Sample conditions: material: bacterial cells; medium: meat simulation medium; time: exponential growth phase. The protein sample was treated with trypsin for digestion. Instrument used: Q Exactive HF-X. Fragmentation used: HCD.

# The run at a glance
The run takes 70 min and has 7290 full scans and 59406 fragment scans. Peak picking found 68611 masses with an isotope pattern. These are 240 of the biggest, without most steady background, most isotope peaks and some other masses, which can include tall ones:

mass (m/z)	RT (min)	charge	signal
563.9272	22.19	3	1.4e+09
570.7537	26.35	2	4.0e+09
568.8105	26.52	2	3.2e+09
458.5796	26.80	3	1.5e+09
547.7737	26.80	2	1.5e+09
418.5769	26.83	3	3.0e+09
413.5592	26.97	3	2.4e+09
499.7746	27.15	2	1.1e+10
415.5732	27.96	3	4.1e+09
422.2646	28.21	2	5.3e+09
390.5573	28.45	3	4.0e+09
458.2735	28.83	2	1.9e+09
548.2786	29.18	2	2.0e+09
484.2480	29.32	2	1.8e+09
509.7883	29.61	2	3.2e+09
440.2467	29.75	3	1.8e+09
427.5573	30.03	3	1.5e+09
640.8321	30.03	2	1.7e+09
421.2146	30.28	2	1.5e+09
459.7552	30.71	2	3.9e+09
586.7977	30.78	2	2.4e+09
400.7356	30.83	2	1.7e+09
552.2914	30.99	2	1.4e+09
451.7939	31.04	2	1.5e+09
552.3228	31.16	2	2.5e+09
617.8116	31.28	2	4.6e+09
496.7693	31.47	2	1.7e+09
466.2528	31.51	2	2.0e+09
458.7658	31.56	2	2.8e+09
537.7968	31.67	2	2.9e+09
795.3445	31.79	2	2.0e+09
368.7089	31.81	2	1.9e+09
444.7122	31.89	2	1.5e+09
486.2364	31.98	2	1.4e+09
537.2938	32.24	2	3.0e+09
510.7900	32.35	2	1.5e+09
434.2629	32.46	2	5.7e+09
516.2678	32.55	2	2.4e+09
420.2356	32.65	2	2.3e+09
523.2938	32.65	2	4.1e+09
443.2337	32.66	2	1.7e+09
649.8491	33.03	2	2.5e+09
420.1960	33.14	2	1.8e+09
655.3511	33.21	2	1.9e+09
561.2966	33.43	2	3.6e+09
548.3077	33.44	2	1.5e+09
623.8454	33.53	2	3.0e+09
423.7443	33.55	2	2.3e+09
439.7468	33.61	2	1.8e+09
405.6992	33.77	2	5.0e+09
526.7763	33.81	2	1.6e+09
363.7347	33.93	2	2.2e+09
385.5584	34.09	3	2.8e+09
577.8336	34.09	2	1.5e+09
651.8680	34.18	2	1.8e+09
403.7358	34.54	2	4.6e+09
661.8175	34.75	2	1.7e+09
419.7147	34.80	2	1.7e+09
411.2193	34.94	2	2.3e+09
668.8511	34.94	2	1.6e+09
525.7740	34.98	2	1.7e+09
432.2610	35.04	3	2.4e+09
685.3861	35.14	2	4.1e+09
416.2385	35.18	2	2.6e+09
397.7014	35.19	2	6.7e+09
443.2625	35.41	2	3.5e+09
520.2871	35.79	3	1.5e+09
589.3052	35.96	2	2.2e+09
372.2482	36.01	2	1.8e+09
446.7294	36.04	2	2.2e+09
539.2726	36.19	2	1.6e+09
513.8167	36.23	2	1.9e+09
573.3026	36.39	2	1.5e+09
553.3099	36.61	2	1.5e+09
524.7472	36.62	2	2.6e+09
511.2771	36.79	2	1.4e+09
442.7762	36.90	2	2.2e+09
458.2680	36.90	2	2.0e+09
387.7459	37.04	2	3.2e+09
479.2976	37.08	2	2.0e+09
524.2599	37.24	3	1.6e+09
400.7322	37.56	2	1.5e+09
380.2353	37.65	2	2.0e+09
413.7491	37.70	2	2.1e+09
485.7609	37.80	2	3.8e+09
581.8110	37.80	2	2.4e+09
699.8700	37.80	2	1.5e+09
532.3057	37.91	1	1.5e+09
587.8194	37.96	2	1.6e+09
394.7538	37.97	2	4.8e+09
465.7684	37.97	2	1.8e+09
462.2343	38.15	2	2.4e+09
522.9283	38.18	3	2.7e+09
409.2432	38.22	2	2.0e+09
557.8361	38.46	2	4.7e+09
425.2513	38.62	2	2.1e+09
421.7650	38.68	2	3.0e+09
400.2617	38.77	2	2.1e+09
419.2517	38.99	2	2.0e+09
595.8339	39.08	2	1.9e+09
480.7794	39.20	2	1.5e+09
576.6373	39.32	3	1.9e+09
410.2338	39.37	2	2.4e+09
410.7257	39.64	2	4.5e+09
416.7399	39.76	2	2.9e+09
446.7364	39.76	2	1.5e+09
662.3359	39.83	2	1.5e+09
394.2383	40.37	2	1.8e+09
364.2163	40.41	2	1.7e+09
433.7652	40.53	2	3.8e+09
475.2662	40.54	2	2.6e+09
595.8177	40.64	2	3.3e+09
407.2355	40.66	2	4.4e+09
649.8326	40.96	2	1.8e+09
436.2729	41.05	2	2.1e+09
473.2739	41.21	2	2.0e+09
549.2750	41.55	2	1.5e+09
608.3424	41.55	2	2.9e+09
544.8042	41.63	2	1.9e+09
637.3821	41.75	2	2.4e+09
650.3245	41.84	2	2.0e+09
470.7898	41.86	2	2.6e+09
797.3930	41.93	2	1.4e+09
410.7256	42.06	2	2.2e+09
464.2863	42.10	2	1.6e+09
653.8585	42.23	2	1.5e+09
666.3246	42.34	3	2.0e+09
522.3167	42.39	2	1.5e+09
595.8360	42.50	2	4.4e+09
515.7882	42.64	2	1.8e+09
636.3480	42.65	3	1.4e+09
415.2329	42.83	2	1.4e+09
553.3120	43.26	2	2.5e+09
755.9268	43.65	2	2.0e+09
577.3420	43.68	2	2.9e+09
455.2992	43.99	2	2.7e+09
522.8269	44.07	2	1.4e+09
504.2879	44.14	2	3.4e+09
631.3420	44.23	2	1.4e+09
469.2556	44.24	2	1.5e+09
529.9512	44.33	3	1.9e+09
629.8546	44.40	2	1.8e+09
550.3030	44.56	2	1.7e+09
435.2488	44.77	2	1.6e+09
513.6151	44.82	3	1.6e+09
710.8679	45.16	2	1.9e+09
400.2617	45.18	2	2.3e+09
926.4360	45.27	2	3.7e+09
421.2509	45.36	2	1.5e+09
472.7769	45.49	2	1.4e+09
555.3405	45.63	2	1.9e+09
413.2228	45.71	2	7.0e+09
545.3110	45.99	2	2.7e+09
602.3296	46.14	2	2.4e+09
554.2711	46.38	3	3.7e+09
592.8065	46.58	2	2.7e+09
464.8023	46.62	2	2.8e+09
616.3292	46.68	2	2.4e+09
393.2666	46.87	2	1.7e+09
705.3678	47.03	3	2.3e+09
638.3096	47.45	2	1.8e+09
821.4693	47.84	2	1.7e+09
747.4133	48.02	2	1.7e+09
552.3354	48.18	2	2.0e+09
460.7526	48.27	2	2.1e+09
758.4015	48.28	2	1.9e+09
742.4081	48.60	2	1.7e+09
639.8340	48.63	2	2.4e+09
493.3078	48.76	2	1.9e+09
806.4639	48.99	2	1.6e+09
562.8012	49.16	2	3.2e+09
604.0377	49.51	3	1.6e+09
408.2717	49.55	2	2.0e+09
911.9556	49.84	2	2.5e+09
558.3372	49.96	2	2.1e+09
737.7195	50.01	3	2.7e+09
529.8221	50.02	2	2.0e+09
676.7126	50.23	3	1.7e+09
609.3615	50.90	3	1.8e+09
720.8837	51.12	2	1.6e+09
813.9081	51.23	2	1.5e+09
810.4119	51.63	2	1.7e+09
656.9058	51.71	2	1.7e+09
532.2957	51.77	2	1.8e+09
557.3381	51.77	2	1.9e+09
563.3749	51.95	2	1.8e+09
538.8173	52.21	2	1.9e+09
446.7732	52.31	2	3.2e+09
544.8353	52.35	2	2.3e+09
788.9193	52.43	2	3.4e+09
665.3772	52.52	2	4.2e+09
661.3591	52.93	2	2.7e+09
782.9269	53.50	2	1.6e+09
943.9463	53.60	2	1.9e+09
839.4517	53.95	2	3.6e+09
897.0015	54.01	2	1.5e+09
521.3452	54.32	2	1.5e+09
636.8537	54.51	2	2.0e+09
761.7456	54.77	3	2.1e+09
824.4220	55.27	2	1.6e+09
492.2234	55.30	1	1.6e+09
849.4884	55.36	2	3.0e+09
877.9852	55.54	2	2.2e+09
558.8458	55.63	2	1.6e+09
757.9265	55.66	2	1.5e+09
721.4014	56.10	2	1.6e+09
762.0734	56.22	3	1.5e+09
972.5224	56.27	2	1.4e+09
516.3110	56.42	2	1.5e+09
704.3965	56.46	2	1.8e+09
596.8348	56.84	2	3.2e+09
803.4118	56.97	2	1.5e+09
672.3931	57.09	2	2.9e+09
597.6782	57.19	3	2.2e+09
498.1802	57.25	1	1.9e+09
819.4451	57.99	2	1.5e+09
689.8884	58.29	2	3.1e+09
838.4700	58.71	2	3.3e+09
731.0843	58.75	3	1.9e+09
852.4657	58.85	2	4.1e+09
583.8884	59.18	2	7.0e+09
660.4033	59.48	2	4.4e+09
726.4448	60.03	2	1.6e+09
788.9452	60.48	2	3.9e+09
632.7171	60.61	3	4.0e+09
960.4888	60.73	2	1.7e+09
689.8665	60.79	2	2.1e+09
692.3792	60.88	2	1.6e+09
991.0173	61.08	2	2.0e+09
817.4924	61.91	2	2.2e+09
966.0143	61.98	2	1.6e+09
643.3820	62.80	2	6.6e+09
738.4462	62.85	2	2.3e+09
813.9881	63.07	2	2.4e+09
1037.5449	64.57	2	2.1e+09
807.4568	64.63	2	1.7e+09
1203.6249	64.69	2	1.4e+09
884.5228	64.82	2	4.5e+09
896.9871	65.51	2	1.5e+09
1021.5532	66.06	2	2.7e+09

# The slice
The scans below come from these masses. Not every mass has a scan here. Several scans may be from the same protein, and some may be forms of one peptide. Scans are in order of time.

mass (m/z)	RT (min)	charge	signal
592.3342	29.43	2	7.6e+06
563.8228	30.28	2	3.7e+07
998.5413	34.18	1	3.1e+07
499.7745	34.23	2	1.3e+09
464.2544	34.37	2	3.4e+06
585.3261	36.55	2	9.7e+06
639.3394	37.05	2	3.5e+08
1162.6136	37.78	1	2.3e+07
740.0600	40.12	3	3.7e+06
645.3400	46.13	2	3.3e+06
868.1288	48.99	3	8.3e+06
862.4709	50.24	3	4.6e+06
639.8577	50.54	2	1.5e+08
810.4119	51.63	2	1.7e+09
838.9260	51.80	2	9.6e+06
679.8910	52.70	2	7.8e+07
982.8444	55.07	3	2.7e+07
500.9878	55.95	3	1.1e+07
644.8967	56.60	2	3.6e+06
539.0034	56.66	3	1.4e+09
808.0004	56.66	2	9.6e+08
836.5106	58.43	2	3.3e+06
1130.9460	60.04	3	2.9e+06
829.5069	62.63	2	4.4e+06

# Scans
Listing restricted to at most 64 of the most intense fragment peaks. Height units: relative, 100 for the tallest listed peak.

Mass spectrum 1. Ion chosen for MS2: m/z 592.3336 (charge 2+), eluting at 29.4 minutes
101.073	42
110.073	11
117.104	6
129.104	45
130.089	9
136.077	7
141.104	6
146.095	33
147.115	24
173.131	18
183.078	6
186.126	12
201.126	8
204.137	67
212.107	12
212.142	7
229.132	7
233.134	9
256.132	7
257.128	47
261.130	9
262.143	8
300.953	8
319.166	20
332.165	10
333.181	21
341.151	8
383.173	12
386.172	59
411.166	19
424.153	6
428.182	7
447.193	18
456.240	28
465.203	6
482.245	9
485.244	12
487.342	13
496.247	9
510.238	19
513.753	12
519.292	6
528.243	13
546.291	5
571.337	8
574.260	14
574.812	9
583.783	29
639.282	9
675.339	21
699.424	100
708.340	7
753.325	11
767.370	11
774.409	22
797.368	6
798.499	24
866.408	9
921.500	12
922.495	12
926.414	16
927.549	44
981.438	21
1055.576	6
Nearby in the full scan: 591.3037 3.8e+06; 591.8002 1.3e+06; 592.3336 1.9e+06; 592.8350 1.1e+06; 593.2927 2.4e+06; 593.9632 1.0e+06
Best candidate: (cam)-AQEVPDAIRK (prob. 0.70); none of these (prob. 0.30)
Protein: Small ribosomal subunit protein uS5 (rpsE, A0A1D2L5F4), if the peptide is right
Annotated peaks: 101.07 (a1), 129.10 (y1-H2O), 130.09 (y1-NH3), 147.12 (y1), 229.13 (a2), 257.13 (b2), 386.17 (b3), 485.24 (b4), 487.34 (y4), 519.29 (y9-H2O++), 699.42 (y6), 798.50 (y7), 927.55 (y8)

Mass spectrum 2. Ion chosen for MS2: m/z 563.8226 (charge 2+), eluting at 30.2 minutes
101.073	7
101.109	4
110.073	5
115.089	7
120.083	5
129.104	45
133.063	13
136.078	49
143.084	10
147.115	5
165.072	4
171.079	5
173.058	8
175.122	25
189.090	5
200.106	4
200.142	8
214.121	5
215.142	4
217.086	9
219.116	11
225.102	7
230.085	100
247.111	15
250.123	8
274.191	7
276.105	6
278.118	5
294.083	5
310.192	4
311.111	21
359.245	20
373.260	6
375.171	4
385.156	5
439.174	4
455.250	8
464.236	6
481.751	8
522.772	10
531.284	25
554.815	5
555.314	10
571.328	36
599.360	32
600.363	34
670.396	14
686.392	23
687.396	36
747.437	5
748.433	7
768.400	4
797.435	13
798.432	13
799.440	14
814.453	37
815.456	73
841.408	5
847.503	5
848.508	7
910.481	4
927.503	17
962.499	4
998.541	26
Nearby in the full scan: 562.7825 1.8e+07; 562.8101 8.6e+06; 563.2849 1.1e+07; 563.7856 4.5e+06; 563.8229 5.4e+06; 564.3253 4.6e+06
Best candidate: KAQEVPDAIR (prob. 0.99)
Protein: Small ribosomal subunit protein uS5 (rpsE, A0A1D2L5F4)
Annotated peaks: 101.07 (imm. Q), 101.11 (a1), 175.12 (y1), 200.14 (b2), 310.19 (b3-H2O), 359.25 (y3), 455.25 (y8-H2O++), 554.82 (precursor-H2O++), 555.31 (precursor-NH3++), 571.33 (y5), 670.40 (y6), 768.40 (b7), 799.44 (y7), 910.48 (y8-NH3), 927.50 (y8), 998.54 (y9)

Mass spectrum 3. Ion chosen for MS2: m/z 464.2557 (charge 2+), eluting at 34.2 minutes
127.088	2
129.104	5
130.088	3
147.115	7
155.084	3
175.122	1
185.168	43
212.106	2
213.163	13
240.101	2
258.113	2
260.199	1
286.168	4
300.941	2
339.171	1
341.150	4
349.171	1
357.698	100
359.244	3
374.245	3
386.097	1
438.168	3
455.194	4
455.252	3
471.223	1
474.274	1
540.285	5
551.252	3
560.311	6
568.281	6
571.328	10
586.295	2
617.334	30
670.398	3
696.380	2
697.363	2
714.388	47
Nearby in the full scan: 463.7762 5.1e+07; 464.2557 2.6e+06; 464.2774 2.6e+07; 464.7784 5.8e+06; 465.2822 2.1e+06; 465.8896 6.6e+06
Compared with scan 2, the neutral mass is about 199.13 Da lighter. Shared peaks include scan 2's y1, y3, y5 and y6.
Best candidate: QEVPDAIR (prob. 0.90)
Protein: Small ribosomal subunit protein uS5 (rpsE, A0A1D2L5F4)
Annotated peaks: 175.12 (y1), 240.10 (b2-H2O), 258.11 (b2), 286.17 (y5++), 339.17 (b3-H2O), 359.24 (y3), 455.25 (precursor-H2O++), 474.27 (y4), 551.25 (b5-H2O), 571.33 (y5), 670.40 (y6)

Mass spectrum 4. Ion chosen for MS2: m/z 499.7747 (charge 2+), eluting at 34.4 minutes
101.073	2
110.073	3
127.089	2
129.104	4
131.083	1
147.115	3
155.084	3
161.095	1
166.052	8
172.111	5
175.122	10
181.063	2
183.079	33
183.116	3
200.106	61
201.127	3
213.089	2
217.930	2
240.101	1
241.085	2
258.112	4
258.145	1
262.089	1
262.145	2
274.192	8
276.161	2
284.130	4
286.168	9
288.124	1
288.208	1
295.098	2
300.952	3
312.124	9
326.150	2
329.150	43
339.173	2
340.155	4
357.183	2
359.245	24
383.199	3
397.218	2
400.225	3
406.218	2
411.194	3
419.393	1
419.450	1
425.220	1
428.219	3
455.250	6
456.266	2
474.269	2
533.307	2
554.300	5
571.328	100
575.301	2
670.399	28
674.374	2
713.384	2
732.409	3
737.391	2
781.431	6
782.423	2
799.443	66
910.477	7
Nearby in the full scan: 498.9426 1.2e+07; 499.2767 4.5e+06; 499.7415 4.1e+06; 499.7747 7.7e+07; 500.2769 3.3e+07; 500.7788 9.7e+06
Compared with scan 3, this peptide measures about 71.04 Da heavier. The peaks in common include scan 3's y1, y3, y4, y5, y5++ and y6. Moved by the same mass: that scan's b2 to 329.15 (b3 here).
Best candidate: AQEVPDAIR (prob. 0.99)
Protein: Small ribosomal subunit protein uS5 (rpsE, A0A1D2L5F4)
Annotated peaks: 101.07 (imm. Q), 172.11 (a2), 175.12 (y1), 183.08 (b2-NH3), 200.11 (b2), 213.09 (internal-PD), 240.10 (internal-QE-H2O), 258.11 (internal-QE), 284.13 (internal-PDA), 286.17 (y5++), 288.21 (y2), 312.12 (b3-NH3), 329.15 (b3), 339.17 (internal-QEV-H2O), 357.18 (internal-QEV), 359.25 (y3), 383.20 (internal-VPDA), 400.23 (y7++), 411.19 (b4-NH3), 428.22 (b4), 455.25 (y8-H2O++), 456.27 (y4-H2O), 474.27 (y4), 554.30 (y5-NH3), 571.33 (y5), 670.40 (y6), 781.43 (y7-H2O), 782.42 (y7-NH3), 799.44 (y7), 910.48 (y8-NH3)
Another precursor seems to contribute: TSHVWDVR [z=2] - 274.19 (y2), 326.15 (b3), 425.22 (b4), 575.30 (y4), 674.37 (y5)

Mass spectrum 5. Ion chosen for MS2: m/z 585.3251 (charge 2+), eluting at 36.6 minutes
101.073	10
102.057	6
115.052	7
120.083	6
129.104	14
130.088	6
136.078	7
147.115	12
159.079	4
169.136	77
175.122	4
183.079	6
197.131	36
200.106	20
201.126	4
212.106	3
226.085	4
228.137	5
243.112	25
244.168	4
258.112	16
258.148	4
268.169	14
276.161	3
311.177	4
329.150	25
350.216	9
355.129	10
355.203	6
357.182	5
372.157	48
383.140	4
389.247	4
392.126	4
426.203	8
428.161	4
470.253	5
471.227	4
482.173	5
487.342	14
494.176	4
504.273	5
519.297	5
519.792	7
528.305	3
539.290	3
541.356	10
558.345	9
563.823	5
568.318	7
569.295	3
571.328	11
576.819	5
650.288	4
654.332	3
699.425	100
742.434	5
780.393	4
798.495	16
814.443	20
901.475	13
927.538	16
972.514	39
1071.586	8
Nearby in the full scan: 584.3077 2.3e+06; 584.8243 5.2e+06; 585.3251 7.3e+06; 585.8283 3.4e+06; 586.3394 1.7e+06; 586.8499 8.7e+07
Best candidate: (carb)-AQEVPDAIRK (prob. 0.90)
Protein: Small ribosomal subunit protein uS5 (rpsE, A0A1D2L5F4)
Annotated peaks: 101.07 (imm. Q), 102.06 (imm. E), 115.05 (b1), 129.10 (y1-H2O), 130.09 (y1-NH3), 147.12 (y1), 226.09 (b2-NH3), 243.11 (b2), 350.22 (y6++), 355.13 (b3-NH3), 357.18 (internal-QEV), 372.16 (b3), 471.23 (b4), 487.34 (y4), 519.30 (y9-H2O++), 519.79 (y9-NH3++), 528.31 (y9++), 699.43 (y6), 798.50 (y7), 927.54 (y8)

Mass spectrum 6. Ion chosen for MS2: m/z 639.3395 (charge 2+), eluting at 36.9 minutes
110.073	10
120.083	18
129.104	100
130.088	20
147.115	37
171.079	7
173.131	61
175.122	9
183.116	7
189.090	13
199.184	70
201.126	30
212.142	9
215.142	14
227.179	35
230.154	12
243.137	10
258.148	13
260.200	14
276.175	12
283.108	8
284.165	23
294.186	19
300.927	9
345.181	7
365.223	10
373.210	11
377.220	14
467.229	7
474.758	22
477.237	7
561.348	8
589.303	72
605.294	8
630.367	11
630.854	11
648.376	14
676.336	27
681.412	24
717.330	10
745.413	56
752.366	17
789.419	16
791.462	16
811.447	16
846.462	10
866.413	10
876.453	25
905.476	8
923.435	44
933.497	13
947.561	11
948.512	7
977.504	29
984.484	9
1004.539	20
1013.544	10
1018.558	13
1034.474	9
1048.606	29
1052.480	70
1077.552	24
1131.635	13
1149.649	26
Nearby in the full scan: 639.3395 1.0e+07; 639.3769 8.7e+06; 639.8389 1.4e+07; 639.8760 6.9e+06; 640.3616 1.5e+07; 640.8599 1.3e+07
Best candidate: SLGSSTPINM(ox)VR (prob. 0.99)
Protein: Small ribosomal subunit protein uS5 (rpsE, A0A1D2L5F4)
Annotated peaks: 173.13 (a2), 175.12 (y1), 183.12 (b2-H2O), 201.13 (b2), 230.15 (a3), 258.15 (b3), 345.18 (b4), 373.21 (y6++), 681.41 (y6-CH4SO), 745.41 (y6), 846.46 (y7), 933.50 (y8), 1077.55 (y10)
Another precursor seems to contribute: LLEGNYPDTTR [z=2] - 227.18 (b2), 377.22 (y3), 589.30 (y5), 752.37 (y6), 866.41 (y7), 923.44 (y8), 1052.48 (y9)

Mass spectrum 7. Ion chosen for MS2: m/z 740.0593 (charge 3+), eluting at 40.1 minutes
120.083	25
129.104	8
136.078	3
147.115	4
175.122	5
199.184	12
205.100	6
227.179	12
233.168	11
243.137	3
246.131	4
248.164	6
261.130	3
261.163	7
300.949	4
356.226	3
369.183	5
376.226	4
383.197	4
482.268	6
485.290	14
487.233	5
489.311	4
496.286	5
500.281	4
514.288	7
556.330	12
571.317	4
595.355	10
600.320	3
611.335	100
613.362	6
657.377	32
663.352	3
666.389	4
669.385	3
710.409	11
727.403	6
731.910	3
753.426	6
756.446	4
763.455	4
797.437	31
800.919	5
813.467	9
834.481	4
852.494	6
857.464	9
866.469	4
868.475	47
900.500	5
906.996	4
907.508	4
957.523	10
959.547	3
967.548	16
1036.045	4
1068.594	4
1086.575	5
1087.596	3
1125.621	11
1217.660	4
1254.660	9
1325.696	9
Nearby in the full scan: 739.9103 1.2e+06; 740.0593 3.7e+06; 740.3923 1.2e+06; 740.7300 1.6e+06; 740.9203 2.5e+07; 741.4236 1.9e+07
Best candidate: FGGGSVLM(ox)KPAAEGSGVTAGGPVR (prob. 0.99)
Protein: Small ribosomal subunit protein uS5 (rpsE, A0A1D2L5F4)
Annotated peaks: 120.08 (imm. F), 175.12 (y1), 205.10 (b2), 369.18 (internal-PAAE), 485.29 (y5), 487.23 (b6-H2O), 556.33 (y6), 600.32 (b7-H2O), 657.38 (y7), 663.35 (y15++), 727.40 (y16++), 756.45 (y8), 800.92 (y17++), 813.47 (y9), 857.46 (y18++), 900.50 (y10), 907.00 (y19++), 957.52 (y11), 1036.05 (y23++), 1068.59 (b12-CH4SO), 1086.58 (y12), 1254.66 (b14-CH4SO), 1325.70 (y15)

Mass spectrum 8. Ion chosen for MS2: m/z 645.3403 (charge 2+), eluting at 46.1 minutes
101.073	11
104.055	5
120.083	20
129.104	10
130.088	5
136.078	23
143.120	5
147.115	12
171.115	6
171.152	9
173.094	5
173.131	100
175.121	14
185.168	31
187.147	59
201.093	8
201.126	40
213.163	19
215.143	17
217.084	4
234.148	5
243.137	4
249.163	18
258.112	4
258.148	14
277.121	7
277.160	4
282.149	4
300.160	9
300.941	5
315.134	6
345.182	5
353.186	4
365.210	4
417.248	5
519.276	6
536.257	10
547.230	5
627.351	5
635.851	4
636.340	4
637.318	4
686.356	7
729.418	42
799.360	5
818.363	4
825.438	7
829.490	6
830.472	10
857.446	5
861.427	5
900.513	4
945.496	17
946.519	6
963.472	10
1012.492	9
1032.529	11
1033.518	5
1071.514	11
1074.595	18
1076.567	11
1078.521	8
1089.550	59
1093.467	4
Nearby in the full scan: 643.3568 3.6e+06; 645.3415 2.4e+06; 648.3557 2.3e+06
Against scan 6, the neutral mass is about 12.00 Da heavier. Shared peaks include that scan's b2, b3, b4 and y1. Shifted by that mass: that scan's y8 to 945.50, y10 to 1089.55.
Best candidate: SLGSS(fo)TPINMVR (prob. 0.90)
Protein: Small ribosomal subunit protein uS5 (rpsE, A0A1D2L5F4)
Annotated peaks: 104.06 (imm. M), 143.12 (internal-LG-CO), 171.12 (internal-LG), 173.13 (a2), 175.12 (y1), 201.13 (b2), 217.08 (internal-S(fo)T), 258.15 (b3), 345.18 (b4), 365.21 (y6++), 519.28 (y4), 729.42 (y6), 830.47 (y7), 945.50 (y8), 1032.53 (y9), 1089.55 (y10)

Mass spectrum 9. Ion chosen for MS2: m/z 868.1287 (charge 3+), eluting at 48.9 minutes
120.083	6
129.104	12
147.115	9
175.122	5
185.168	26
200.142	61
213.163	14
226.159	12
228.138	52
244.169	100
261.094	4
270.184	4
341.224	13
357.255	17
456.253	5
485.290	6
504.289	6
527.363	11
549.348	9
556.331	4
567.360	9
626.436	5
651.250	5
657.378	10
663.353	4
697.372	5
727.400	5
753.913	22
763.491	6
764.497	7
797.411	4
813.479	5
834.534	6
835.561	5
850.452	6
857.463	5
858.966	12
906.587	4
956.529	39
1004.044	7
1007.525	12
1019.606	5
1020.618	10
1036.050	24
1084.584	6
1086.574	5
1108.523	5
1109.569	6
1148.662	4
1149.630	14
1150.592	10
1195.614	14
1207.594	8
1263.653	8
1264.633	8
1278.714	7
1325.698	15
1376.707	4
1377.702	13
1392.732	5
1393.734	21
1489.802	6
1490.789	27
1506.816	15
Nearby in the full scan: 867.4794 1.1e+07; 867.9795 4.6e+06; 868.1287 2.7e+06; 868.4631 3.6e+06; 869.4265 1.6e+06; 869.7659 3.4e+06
Compared with scan 7, the neutral mass is about 384.21 Da heavier. Shared peaks include that scan's y7, y9, y12, y15, y15++, y16++, y18++ and y23++.
Best candidate: VLGN(deam)FGGGSVLM(ox)KPAAEGSGVTAGGPVR (prob. 0.85); none of these (prob. 0.15)
Protein: Small ribosomal subunit protein uS5 (rpsE, A0A1D2L5F4)
Annotated peaks: 120.08 (imm. F), 175.12 (y1), 185.17 (a2), 213.16 (b2), 270.18 (b3), 485.29 (y5), 556.33 (y6), 657.38 (y7), 663.35 (y15++), 727.40 (y16++), 797.41 (y26+++), 813.48 (y9), 857.46 (y18++), 1004.04 (y23-CH4SO++), 1007.53 (y22++), 1036.05 (y23++), 1086.57 (y12), 1109.57 (y24++), 1195.61 (y26++), 1325.70 (y15)

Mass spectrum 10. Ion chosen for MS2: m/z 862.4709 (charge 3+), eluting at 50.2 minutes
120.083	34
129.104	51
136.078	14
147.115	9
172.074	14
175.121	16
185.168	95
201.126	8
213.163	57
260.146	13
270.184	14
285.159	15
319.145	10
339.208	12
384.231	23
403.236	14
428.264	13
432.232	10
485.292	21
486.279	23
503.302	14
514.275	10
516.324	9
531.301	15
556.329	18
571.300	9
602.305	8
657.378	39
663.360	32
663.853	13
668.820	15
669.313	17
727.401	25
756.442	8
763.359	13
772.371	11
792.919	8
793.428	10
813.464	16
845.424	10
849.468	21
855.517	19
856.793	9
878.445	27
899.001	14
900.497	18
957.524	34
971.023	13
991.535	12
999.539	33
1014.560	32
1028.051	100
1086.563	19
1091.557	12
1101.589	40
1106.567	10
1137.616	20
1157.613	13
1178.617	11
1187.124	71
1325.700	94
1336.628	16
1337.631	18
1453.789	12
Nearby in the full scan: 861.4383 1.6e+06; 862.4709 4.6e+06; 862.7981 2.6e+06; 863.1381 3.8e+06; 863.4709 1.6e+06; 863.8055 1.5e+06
Compared with scan 9, the neutral mass is about 16.97 Da lighter. Recurring here: scan 9's y5, y6, y7, y9, y12, y15, y15++ and y16++. Shifted by that mass, divided by the ion's charge: scan 9's y26++ to 1187.12.
Best candidate: VLGNFGGGSVLMKPAAEGSGVTAGGPVR (prob. 0.99)
Protein: Small ribosomal subunit protein uS5 (rpsE, A0A1D2L5F4)
Annotated peaks: 120.08 (imm. F), 172.07 (internal-GN), 175.12 (y1), 185.17 (a2), 201.13 (internal-VT), 213.16 (b2), 260.15 (internal-MK), 270.18 (b3), 285.16 (internal-LGN), 319.15 (internal-GNF), 384.23 (b4), 428.26 (y4), 432.23 (internal-LGNF), 485.29 (y5), 503.30 (a5), 514.28 (b5-NH3), 531.30 (b5), 556.33 (y6), 571.30 (b6-NH3), 657.38 (y7), 663.36 (y15++), 727.40 (y16++), 756.44 (y8), 772.37 (b9-NH3), 792.92 (y17++), 813.46 (y9), 849.47 (y18++), 856.79 (precursor-NH3+++), 878.45 (b19-NH3++), 899.00 (y19++), 900.50 (y10), 957.52 (y11), 971.02 (y21++), 999.54 (y22++), 1028.05 (y23++), 1086.56 (y12), 1101.59 (y24++), 1157.61 (y13), 1178.62 (y26-NH3++), 1187.12 (y26++), 1325.70 (y15), 1453.79 (y16)

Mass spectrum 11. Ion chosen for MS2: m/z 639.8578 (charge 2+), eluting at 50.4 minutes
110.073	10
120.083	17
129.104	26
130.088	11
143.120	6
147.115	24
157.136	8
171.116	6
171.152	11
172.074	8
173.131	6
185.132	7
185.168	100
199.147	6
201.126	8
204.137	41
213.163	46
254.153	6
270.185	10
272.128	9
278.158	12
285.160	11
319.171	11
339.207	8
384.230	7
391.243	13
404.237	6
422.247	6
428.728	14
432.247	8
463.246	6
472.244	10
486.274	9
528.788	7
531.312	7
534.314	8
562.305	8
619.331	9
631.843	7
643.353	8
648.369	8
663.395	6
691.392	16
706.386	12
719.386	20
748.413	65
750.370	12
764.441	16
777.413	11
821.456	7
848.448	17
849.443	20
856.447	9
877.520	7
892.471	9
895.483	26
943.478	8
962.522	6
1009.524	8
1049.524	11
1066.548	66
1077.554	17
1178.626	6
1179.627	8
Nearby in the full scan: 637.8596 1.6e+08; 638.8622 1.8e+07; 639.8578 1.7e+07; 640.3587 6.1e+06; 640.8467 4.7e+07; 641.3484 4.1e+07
Compared with scan 10, this peptide measures about 1306.69 Da lighter. The peaks in common include scan 10's b2, b3 and b4.
Best candidate: VLGNFGGGSVLMK (prob. 0.99)
Protein: Small ribosomal subunit protein uS5 (rpsE, A0A1D2L5F4)
Annotated peaks: 120.08 (imm. F), 129.10 (y1-H2O), 130.09 (y1-NH3), 143.12 (internal-LG-CO), 147.12 (y1), 171.12 (internal-LG), 172.07 (internal-GN), 185.17 (a2), 213.16 (b2), 270.19 (b3), 278.16 (y2), 285.16 (internal-LGN), 384.23 (b4), 391.24 (y3), 691.39 (y7), 748.41 (y8), 895.48 (y9), 1009.52 (y10), 1049.52 (y11-NH3), 1066.55 (y11), 1179.63 (y12)

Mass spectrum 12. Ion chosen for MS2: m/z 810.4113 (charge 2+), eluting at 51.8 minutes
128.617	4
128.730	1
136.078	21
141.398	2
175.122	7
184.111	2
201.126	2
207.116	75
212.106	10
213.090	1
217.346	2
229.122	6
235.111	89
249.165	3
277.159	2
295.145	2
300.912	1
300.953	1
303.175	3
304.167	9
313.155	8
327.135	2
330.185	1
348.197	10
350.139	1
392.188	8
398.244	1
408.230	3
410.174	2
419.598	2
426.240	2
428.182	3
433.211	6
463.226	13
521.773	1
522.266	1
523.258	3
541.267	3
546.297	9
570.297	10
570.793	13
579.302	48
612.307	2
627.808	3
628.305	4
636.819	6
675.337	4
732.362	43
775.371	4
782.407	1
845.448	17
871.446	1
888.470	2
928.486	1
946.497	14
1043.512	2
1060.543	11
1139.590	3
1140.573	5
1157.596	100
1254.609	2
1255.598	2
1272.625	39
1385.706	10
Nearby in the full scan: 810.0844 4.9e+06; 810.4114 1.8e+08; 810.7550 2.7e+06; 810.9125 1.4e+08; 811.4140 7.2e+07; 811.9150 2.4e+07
Best candidate: AYIDPNTLGELEER (prob. 0.99)
Protein: Small ribosomal subunit protein uS5 (rpsE, A0A1D2L5F4)
Annotated peaks: 136.08 (imm. Y), 175.12 (y1), 184.11 (internal-PN-CO), 201.13 (internal-ID-CO), 207.12 (a2), 212.11 (internal-PN), 213.09 (internal-DP), 229.12 (internal-ID), 235.11 (b2), 249.17 (internal-YI-CO), 277.16 (internal-YI), 295.15 (internal-PNT-H2O), 304.17 (y2), 313.16 (internal-PNT), 327.14 (internal-DPN), 330.19 (b3-H2O), 348.20 (b3), 392.19 (internal-YID), 426.24 (internal-PNTL), 428.18 (internal-DPNT), 433.21 (y3), 463.23 (b4), 521.77 (y9-H2O++), 522.27 (y9-NH3++), 546.30 (y4), 570.30 (y10-H2O++), 570.79 (y10-NH3++), 579.30 (y10++), 612.31 (internal-PNTLGE), 627.81 (y11-H2O++), 628.31 (y11-NH3++), 636.82 (y11++), 675.34 (y5), 732.36 (y6), 775.37 (b7), 845.45 (y7), 928.49 (y8-H2O), 946.50 (y8), 1043.51 (y9-NH3), 1060.54 (y9), 1139.59 (y10-H2O), 1140.57 (y10-NH3), 1157.60 (y10), 1254.61 (y11-H2O), 1255.60 (y11-NH3), 1272.63 (y11), 1385.71 (y12)

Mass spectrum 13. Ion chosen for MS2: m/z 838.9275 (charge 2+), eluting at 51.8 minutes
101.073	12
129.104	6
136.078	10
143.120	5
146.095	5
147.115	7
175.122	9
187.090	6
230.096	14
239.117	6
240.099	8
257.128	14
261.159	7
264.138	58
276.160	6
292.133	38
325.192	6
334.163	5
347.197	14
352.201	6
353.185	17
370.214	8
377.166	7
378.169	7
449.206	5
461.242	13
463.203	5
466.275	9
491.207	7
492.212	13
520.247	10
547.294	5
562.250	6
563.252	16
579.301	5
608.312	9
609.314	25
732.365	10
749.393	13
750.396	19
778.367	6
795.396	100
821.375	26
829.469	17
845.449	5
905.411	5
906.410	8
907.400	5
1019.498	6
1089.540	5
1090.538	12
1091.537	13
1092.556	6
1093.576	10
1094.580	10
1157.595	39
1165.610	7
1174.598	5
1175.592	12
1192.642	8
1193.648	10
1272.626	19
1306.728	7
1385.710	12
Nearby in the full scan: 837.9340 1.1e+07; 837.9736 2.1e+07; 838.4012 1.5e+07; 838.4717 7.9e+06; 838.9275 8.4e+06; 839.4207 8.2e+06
Best candidate: (cam)-AYIDPNTLGELEER (prob. 0.35); none of these (prob. 0.65)
Protein: Small ribosomal subunit protein uS5 (rpsE, A0A1D2L5F4), if the peptide is right
Annotated peaks: 101.07 (a1), 136.08 (imm. Y), 175.12 (y1), 264.14 (a2), 292.13 (b2), 520.25 (b4), 579.30 (y10++), 732.37 (y6), 845.45 (y7), 1157.60 (y10), 1272.63 (y11), 1385.71 (y12)

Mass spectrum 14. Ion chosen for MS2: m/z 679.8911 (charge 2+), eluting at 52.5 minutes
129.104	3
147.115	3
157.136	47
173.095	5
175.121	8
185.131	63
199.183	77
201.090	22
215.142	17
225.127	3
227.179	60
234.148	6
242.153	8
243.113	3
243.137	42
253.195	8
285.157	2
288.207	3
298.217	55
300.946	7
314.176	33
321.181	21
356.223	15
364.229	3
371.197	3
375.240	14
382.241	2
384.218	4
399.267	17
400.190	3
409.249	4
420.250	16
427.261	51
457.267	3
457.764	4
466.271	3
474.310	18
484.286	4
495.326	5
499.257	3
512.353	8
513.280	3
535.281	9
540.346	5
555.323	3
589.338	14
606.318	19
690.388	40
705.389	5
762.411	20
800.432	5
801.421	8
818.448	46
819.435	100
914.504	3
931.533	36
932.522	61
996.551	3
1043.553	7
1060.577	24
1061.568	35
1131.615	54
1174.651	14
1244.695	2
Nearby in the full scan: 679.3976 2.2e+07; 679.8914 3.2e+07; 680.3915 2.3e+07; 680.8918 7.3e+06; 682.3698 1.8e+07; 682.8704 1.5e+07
Best candidate: AILELGGVADVSSK (prob. 0.99)
Protein: Small ribosomal subunit protein uS5 (rpsE, A0A1D2L5F4)
Annotated peaks: 129.10 (y1-H2O), 147.12 (y1), 157.14 (a2), 185.13 (b2), 215.14 (internal-LE-CO), 225.13 (internal-LE-H2O), 234.15 (y2), 243.14 (internal-LE), 298.22 (b3), 321.18 (y3), 356.22 (internal-ILE), 399.27 (a4), 409.25 (b4-H2O), 420.25 (y4), 427.26 (b4), 512.35 (a5), 535.28 (y5), 540.35 (b5), 606.32 (y6), 705.39 (y7), 762.41 (y8), 801.42 (y9-H2O), 819.44 (y9), 914.50 (y10-H2O), 932.52 (y10), 1043.55 (y11-H2O), 1061.57 (y11), 1174.65 (y12)
Another precursor seems to contribute: LLAELQTDVSLR [z=2] - 175.12 (y1), 227.18 (b2), 288.21 (y2), 375.24 (y3), 474.31 (y4), 589.34 (y5), 690.39 (y6), 818.45 (y7), 931.53 (y8), 1060.58 (y9), 1131.62 (y10), 1244.70 (y11)

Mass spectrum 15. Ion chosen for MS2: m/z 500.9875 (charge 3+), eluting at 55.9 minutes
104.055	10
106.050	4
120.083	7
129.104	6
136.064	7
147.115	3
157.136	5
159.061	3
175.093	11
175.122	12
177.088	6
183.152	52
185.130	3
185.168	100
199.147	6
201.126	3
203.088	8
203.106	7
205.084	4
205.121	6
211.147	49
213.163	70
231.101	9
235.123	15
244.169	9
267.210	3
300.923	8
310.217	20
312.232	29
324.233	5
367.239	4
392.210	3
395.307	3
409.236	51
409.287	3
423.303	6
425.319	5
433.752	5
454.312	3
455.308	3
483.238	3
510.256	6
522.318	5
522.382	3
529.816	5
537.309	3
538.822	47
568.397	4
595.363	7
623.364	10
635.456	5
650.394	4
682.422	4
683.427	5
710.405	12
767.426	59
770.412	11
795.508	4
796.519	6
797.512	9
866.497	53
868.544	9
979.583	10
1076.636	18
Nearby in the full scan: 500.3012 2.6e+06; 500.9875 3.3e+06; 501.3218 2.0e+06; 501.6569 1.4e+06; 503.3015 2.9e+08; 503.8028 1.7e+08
Best candidate: LVVLPIVGSTIPHR (prob. 0.99)
Protein: Small ribosomal subunit protein uS5 (rpsE, A0A1D2L5F4)
Annotated peaks: 175.12 (y1), 183.15 (internal-LP-CO), 185.17 (a2), 199.15 (internal-VV), 205.12 (y3++), 211.15 (internal-LP), 213.16 (b2), 235.12 (internal-PH), 310.22 (internal-VLP), 312.23 (b3), 324.23 (internal-LPI), 367.24 (internal-PIVG), 392.21 (y3-NH3), 409.24 (y3), 409.29 (internal-VVLP), 423.30 (internal-VLPI), 425.32 (b4), 433.75 (y8++), 522.32 (y4), 529.82 (y10-H2O++), 538.82 (y10++), 595.36 (y11++), 635.46 (b6), 710.41 (y6), 767.43 (y7), 866.50 (y8), 979.58 (y9), 1076.64 (y10)

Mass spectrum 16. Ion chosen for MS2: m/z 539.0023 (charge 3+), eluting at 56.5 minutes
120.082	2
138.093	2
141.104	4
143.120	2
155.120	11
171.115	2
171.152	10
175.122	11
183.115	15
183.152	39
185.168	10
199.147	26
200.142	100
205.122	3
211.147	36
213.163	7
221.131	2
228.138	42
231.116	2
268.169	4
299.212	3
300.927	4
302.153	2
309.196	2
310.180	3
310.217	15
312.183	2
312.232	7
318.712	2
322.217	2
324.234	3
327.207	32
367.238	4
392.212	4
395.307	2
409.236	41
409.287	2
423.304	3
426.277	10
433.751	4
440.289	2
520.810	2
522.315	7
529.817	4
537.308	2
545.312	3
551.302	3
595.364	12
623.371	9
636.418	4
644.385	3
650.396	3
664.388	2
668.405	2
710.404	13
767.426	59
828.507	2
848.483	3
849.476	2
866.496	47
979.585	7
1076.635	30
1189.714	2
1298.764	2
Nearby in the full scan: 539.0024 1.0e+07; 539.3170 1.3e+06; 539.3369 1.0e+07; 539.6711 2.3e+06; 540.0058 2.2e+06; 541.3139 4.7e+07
Relative to scan 15, this peptide measures about 114.04 Da heavier. Shared peaks include that scan's y3++, y6, y7, y8, y8++, y9, y10 and y11++. Shifted by that mass: that scan's b2 to 327.21 (b3 here), b3 to 426.28 (b4 here).
Best candidate: NLVVLPIVGSTIPHR (prob. 0.99)
Protein: Small ribosomal subunit protein uS5 (rpsE, A0A1D2L5F4)
Annotated peaks: 171.15 (internal-VV-CO), 175.12 (y1), 183.15 (internal-LP-CO), 185.17 (internal-LV-CO), 199.15 (internal-VV), 200.14 (a2), 205.12 (y3++), 211.15 (internal-LP), 213.16 (internal-LV), 228.14 (b2), 299.21 (a3), 309.20 (b3-H2O), 310.18 (b3-NH3), 310.22 (internal-VLP), 312.18 (y2), 312.23 (internal-LVV), 324.23 (internal-LPI), 327.21 (b3), 367.24 (internal-PIVG), 392.21 (y3-NH3), 409.24 (y3), 409.29 (internal-VVLP), 423.30 (internal-VLPI), 426.28 (b4), 433.75 (y8++), 529.82 (y10-H2O++), 595.36 (y11++), 623.37 (y5), 636.42 (b6), 710.40 (y6), 767.43 (y7), 848.48 (y8-H2O), 849.48 (y8-NH3), 866.50 (y8), 979.59 (y9), 1076.64 (y10), 1189.71 (y11)

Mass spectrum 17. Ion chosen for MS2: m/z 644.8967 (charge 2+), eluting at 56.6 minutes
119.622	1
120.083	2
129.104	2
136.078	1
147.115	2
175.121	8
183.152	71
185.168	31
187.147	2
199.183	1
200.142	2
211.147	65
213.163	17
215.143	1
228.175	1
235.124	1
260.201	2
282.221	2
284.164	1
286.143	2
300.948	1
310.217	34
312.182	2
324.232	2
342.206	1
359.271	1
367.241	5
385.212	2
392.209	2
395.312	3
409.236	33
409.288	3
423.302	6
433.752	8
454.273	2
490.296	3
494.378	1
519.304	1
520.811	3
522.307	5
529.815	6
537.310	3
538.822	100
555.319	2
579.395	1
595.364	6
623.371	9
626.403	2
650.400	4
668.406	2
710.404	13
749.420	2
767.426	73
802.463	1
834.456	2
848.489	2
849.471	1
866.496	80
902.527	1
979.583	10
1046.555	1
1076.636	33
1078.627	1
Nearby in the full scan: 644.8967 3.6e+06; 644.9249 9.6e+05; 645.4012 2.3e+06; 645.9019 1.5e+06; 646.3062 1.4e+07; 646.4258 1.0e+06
Compared with scan 15, this peptide measures about 212.16 Da lighter. The peaks in common include scan 15's y6, y7, y8, y8++, y9, y10, y10++ and y11++. Moved by the same mass: that scan's b4 to 213.16 (b2 here), b6 to 423.30 (b4 here).
Best candidate: VLPIVGSTIPHR (prob. 0.99)
Protein: Small ribosomal subunit protein uS5 (rpsE, A0A1D2L5F4)
Annotated peaks: 175.12 (y1), 183.15 (internal-LP-CO), 185.17 (a2), 187.15 (internal-TI-CO), 211.15 (internal-LP), 213.16 (b2), 215.14 (internal-TI), 235.12 (internal-PH), 282.22 (a3), 310.22 (b3), 312.18 (y2), 324.23 (internal-LPI), 367.24 (internal-PIVG), 392.21 (y3-NH3), 409.24 (y3), 423.30 (b4), 433.75 (y8++), 454.27 (internal-PIVGS), 490.30 (y9++), 529.82 (y10-H2O++), 538.82 (y10++), 555.32 (internal-PIVGST), 579.40 (b6), 595.36 (y11++), 623.37 (y5), 710.40 (y6), 749.42 (y7-H2O), 767.43 (y7), 848.49 (y8-H2O), 849.47 (y8-NH3), 866.50 (y8), 979.58 (y9), 1076.64 (y10)

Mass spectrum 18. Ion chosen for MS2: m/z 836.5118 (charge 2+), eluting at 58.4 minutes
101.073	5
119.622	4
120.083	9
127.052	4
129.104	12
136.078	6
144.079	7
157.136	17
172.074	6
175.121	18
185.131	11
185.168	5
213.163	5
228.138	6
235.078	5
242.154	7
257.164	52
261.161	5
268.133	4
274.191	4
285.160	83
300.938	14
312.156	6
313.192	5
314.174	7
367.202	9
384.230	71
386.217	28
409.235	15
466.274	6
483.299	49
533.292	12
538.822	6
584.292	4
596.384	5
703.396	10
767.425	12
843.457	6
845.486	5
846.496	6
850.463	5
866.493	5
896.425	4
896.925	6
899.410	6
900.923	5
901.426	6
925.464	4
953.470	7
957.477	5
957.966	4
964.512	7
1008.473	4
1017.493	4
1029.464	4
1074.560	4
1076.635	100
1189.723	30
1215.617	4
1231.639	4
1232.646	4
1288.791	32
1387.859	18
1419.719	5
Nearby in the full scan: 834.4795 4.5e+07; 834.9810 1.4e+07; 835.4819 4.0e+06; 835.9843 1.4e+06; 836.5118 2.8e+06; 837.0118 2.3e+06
Against scan 16, the neutral mass is about 57.02 Da heavier. Shared peaks include scan 16's y1, y3, y7, y8, y10 and y11. Moved by the same mass: that scan's b2 to 285.16, b3 to 384.23, b4 to 483.30.
Best candidate: (cam)-NLVVLPIVGSTIPHR (prob. 0.70); none of these (prob. 0.30)
Protein: Small ribosomal subunit protein uS5 (rpsE, A0A1D2L5F4), if the peptide is right
Annotated peaks: 144.08 (a1), 172.07 (b1), 175.12 (y1), 185.17 (internal-LV-CO), 213.16 (internal-LV), 257.16 (a2), 268.13 (b2-NH3), 285.16 (b2), 367.20 (b3-NH3), 384.23 (b3), 409.24 (y3), 466.27 (b4-NH3), 483.30 (b4), 538.82 (y10++), 596.38 (b5), 767.43 (y7), 866.49 (y8), 1076.64 (y10), 1189.72 (y11), 1288.79 (y12), 1387.86 (y13)

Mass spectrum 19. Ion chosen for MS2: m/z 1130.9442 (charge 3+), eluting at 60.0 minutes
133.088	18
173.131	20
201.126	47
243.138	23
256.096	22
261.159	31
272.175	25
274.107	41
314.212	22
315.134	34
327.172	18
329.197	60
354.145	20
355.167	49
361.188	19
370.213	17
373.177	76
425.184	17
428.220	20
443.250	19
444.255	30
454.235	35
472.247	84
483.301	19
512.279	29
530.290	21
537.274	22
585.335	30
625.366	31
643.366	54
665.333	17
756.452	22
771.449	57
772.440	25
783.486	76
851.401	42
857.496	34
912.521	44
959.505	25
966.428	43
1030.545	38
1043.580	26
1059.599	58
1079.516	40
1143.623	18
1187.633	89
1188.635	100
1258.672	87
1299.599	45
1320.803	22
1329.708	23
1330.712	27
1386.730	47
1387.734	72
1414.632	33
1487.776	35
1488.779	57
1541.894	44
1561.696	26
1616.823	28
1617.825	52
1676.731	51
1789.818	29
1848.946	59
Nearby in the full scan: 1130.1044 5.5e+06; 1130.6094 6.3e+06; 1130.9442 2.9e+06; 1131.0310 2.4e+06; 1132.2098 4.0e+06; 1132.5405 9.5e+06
Best candidate: no reliable match

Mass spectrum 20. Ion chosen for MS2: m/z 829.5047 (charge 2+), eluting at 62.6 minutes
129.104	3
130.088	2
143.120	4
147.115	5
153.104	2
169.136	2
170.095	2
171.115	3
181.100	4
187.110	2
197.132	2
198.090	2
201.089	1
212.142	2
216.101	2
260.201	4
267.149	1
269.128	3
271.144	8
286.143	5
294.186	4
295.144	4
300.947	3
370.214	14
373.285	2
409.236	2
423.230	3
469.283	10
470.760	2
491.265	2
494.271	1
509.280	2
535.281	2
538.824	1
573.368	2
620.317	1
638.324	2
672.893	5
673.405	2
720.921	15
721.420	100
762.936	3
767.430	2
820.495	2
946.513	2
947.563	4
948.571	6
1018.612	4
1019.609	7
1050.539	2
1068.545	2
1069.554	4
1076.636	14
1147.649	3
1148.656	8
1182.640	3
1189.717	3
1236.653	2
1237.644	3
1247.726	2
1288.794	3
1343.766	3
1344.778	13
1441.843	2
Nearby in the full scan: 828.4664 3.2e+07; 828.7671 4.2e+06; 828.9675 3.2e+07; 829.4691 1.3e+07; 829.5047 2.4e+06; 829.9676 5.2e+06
Compared with scan 16, the neutral mass is about 43.01 Da heavier. Recurring here: scan 16's y3, y7, y10 and y11. Shifted by that mass: that scan's b2 to 271.14, b3 to 370.21, b4 to 469.28.
Best candidate: (carb)-NLVVLPIVGSTIPHR (prob. 0.90)
Protein: Small ribosomal subunit protein uS5 (rpsE, A0A1D2L5F4)
Annotated peaks: 271.14 (b2), 370.21 (b3), 409.24 (y3), 469.28 (b4), 538.82 (y10++), 767.43 (y7), 820.50 (precursor-H2O++), 1018.61 (b10-NH3), 1076.64 (y10), 1189.72 (y11), 1288.79 (y12)

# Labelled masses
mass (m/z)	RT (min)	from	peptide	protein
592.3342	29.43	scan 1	(cam)-AQEVPDAIRK (uncertain)	rpsE, if the peptide is right
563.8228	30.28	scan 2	KAQEVPDAIR	rpsE
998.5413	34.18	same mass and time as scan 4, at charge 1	AQEVPDAIR	rpsE
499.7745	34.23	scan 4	AQEVPDAIR	rpsE
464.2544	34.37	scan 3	QEVPDAIR	rpsE
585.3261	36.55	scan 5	(carb)-AQEVPDAIRK	rpsE
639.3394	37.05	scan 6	SLGSSTPINM(ox)VR	rpsE
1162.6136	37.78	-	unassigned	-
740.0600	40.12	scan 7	FGGGSVLM(ox)KPAAEGSGVTAGGPVR	rpsE
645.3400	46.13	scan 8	SLGSS(fo)TPINMVR	rpsE
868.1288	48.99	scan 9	VLGN(deam)FGGGSVLM(ox)KPAAEGSGVTAGGPVR	rpsE
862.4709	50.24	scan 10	VLGNFGGGSVLMKPAAEGSGVTAGGPVR	rpsE
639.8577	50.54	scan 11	VLGNFGGGSVLMK	rpsE
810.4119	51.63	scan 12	AYIDPNTLGELEER	rpsE
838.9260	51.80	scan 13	(cam)-AYIDPNTLGELEER (only a guess)	rpsE, if the peptide is right
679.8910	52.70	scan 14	AILELGGVADVSSK	rpsE
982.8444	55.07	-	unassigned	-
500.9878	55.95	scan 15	LVVLPIVGSTIPHR	rpsE
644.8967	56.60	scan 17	VLPIVGSTIPHR	rpsE
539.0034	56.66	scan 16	NLVVLPIVGSTIPHR	rpsE
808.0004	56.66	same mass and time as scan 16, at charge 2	NLVVLPIVGSTIPHR	rpsE
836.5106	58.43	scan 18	(cam)-NLVVLPIVGSTIPHR (uncertain)	rpsE, if the peptide is right
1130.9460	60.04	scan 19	unassigned	-
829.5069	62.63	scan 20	(carb)-NLVVLPIVGSTIPHR	rpsE

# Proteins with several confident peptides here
- Scans 2, 3, 4, 5, 6, 7, 8, 9, 10, 11, 12, 14, 15, 16, 17 and 20: 13 peptides of Small ribosomal subunit protein uS5 (rpsE, A0A1D2L5F4). These scans cover residues 2-15, 53-63 and 71-139 of its 167 residues. Scans 1, 13 and 18 may belong here too.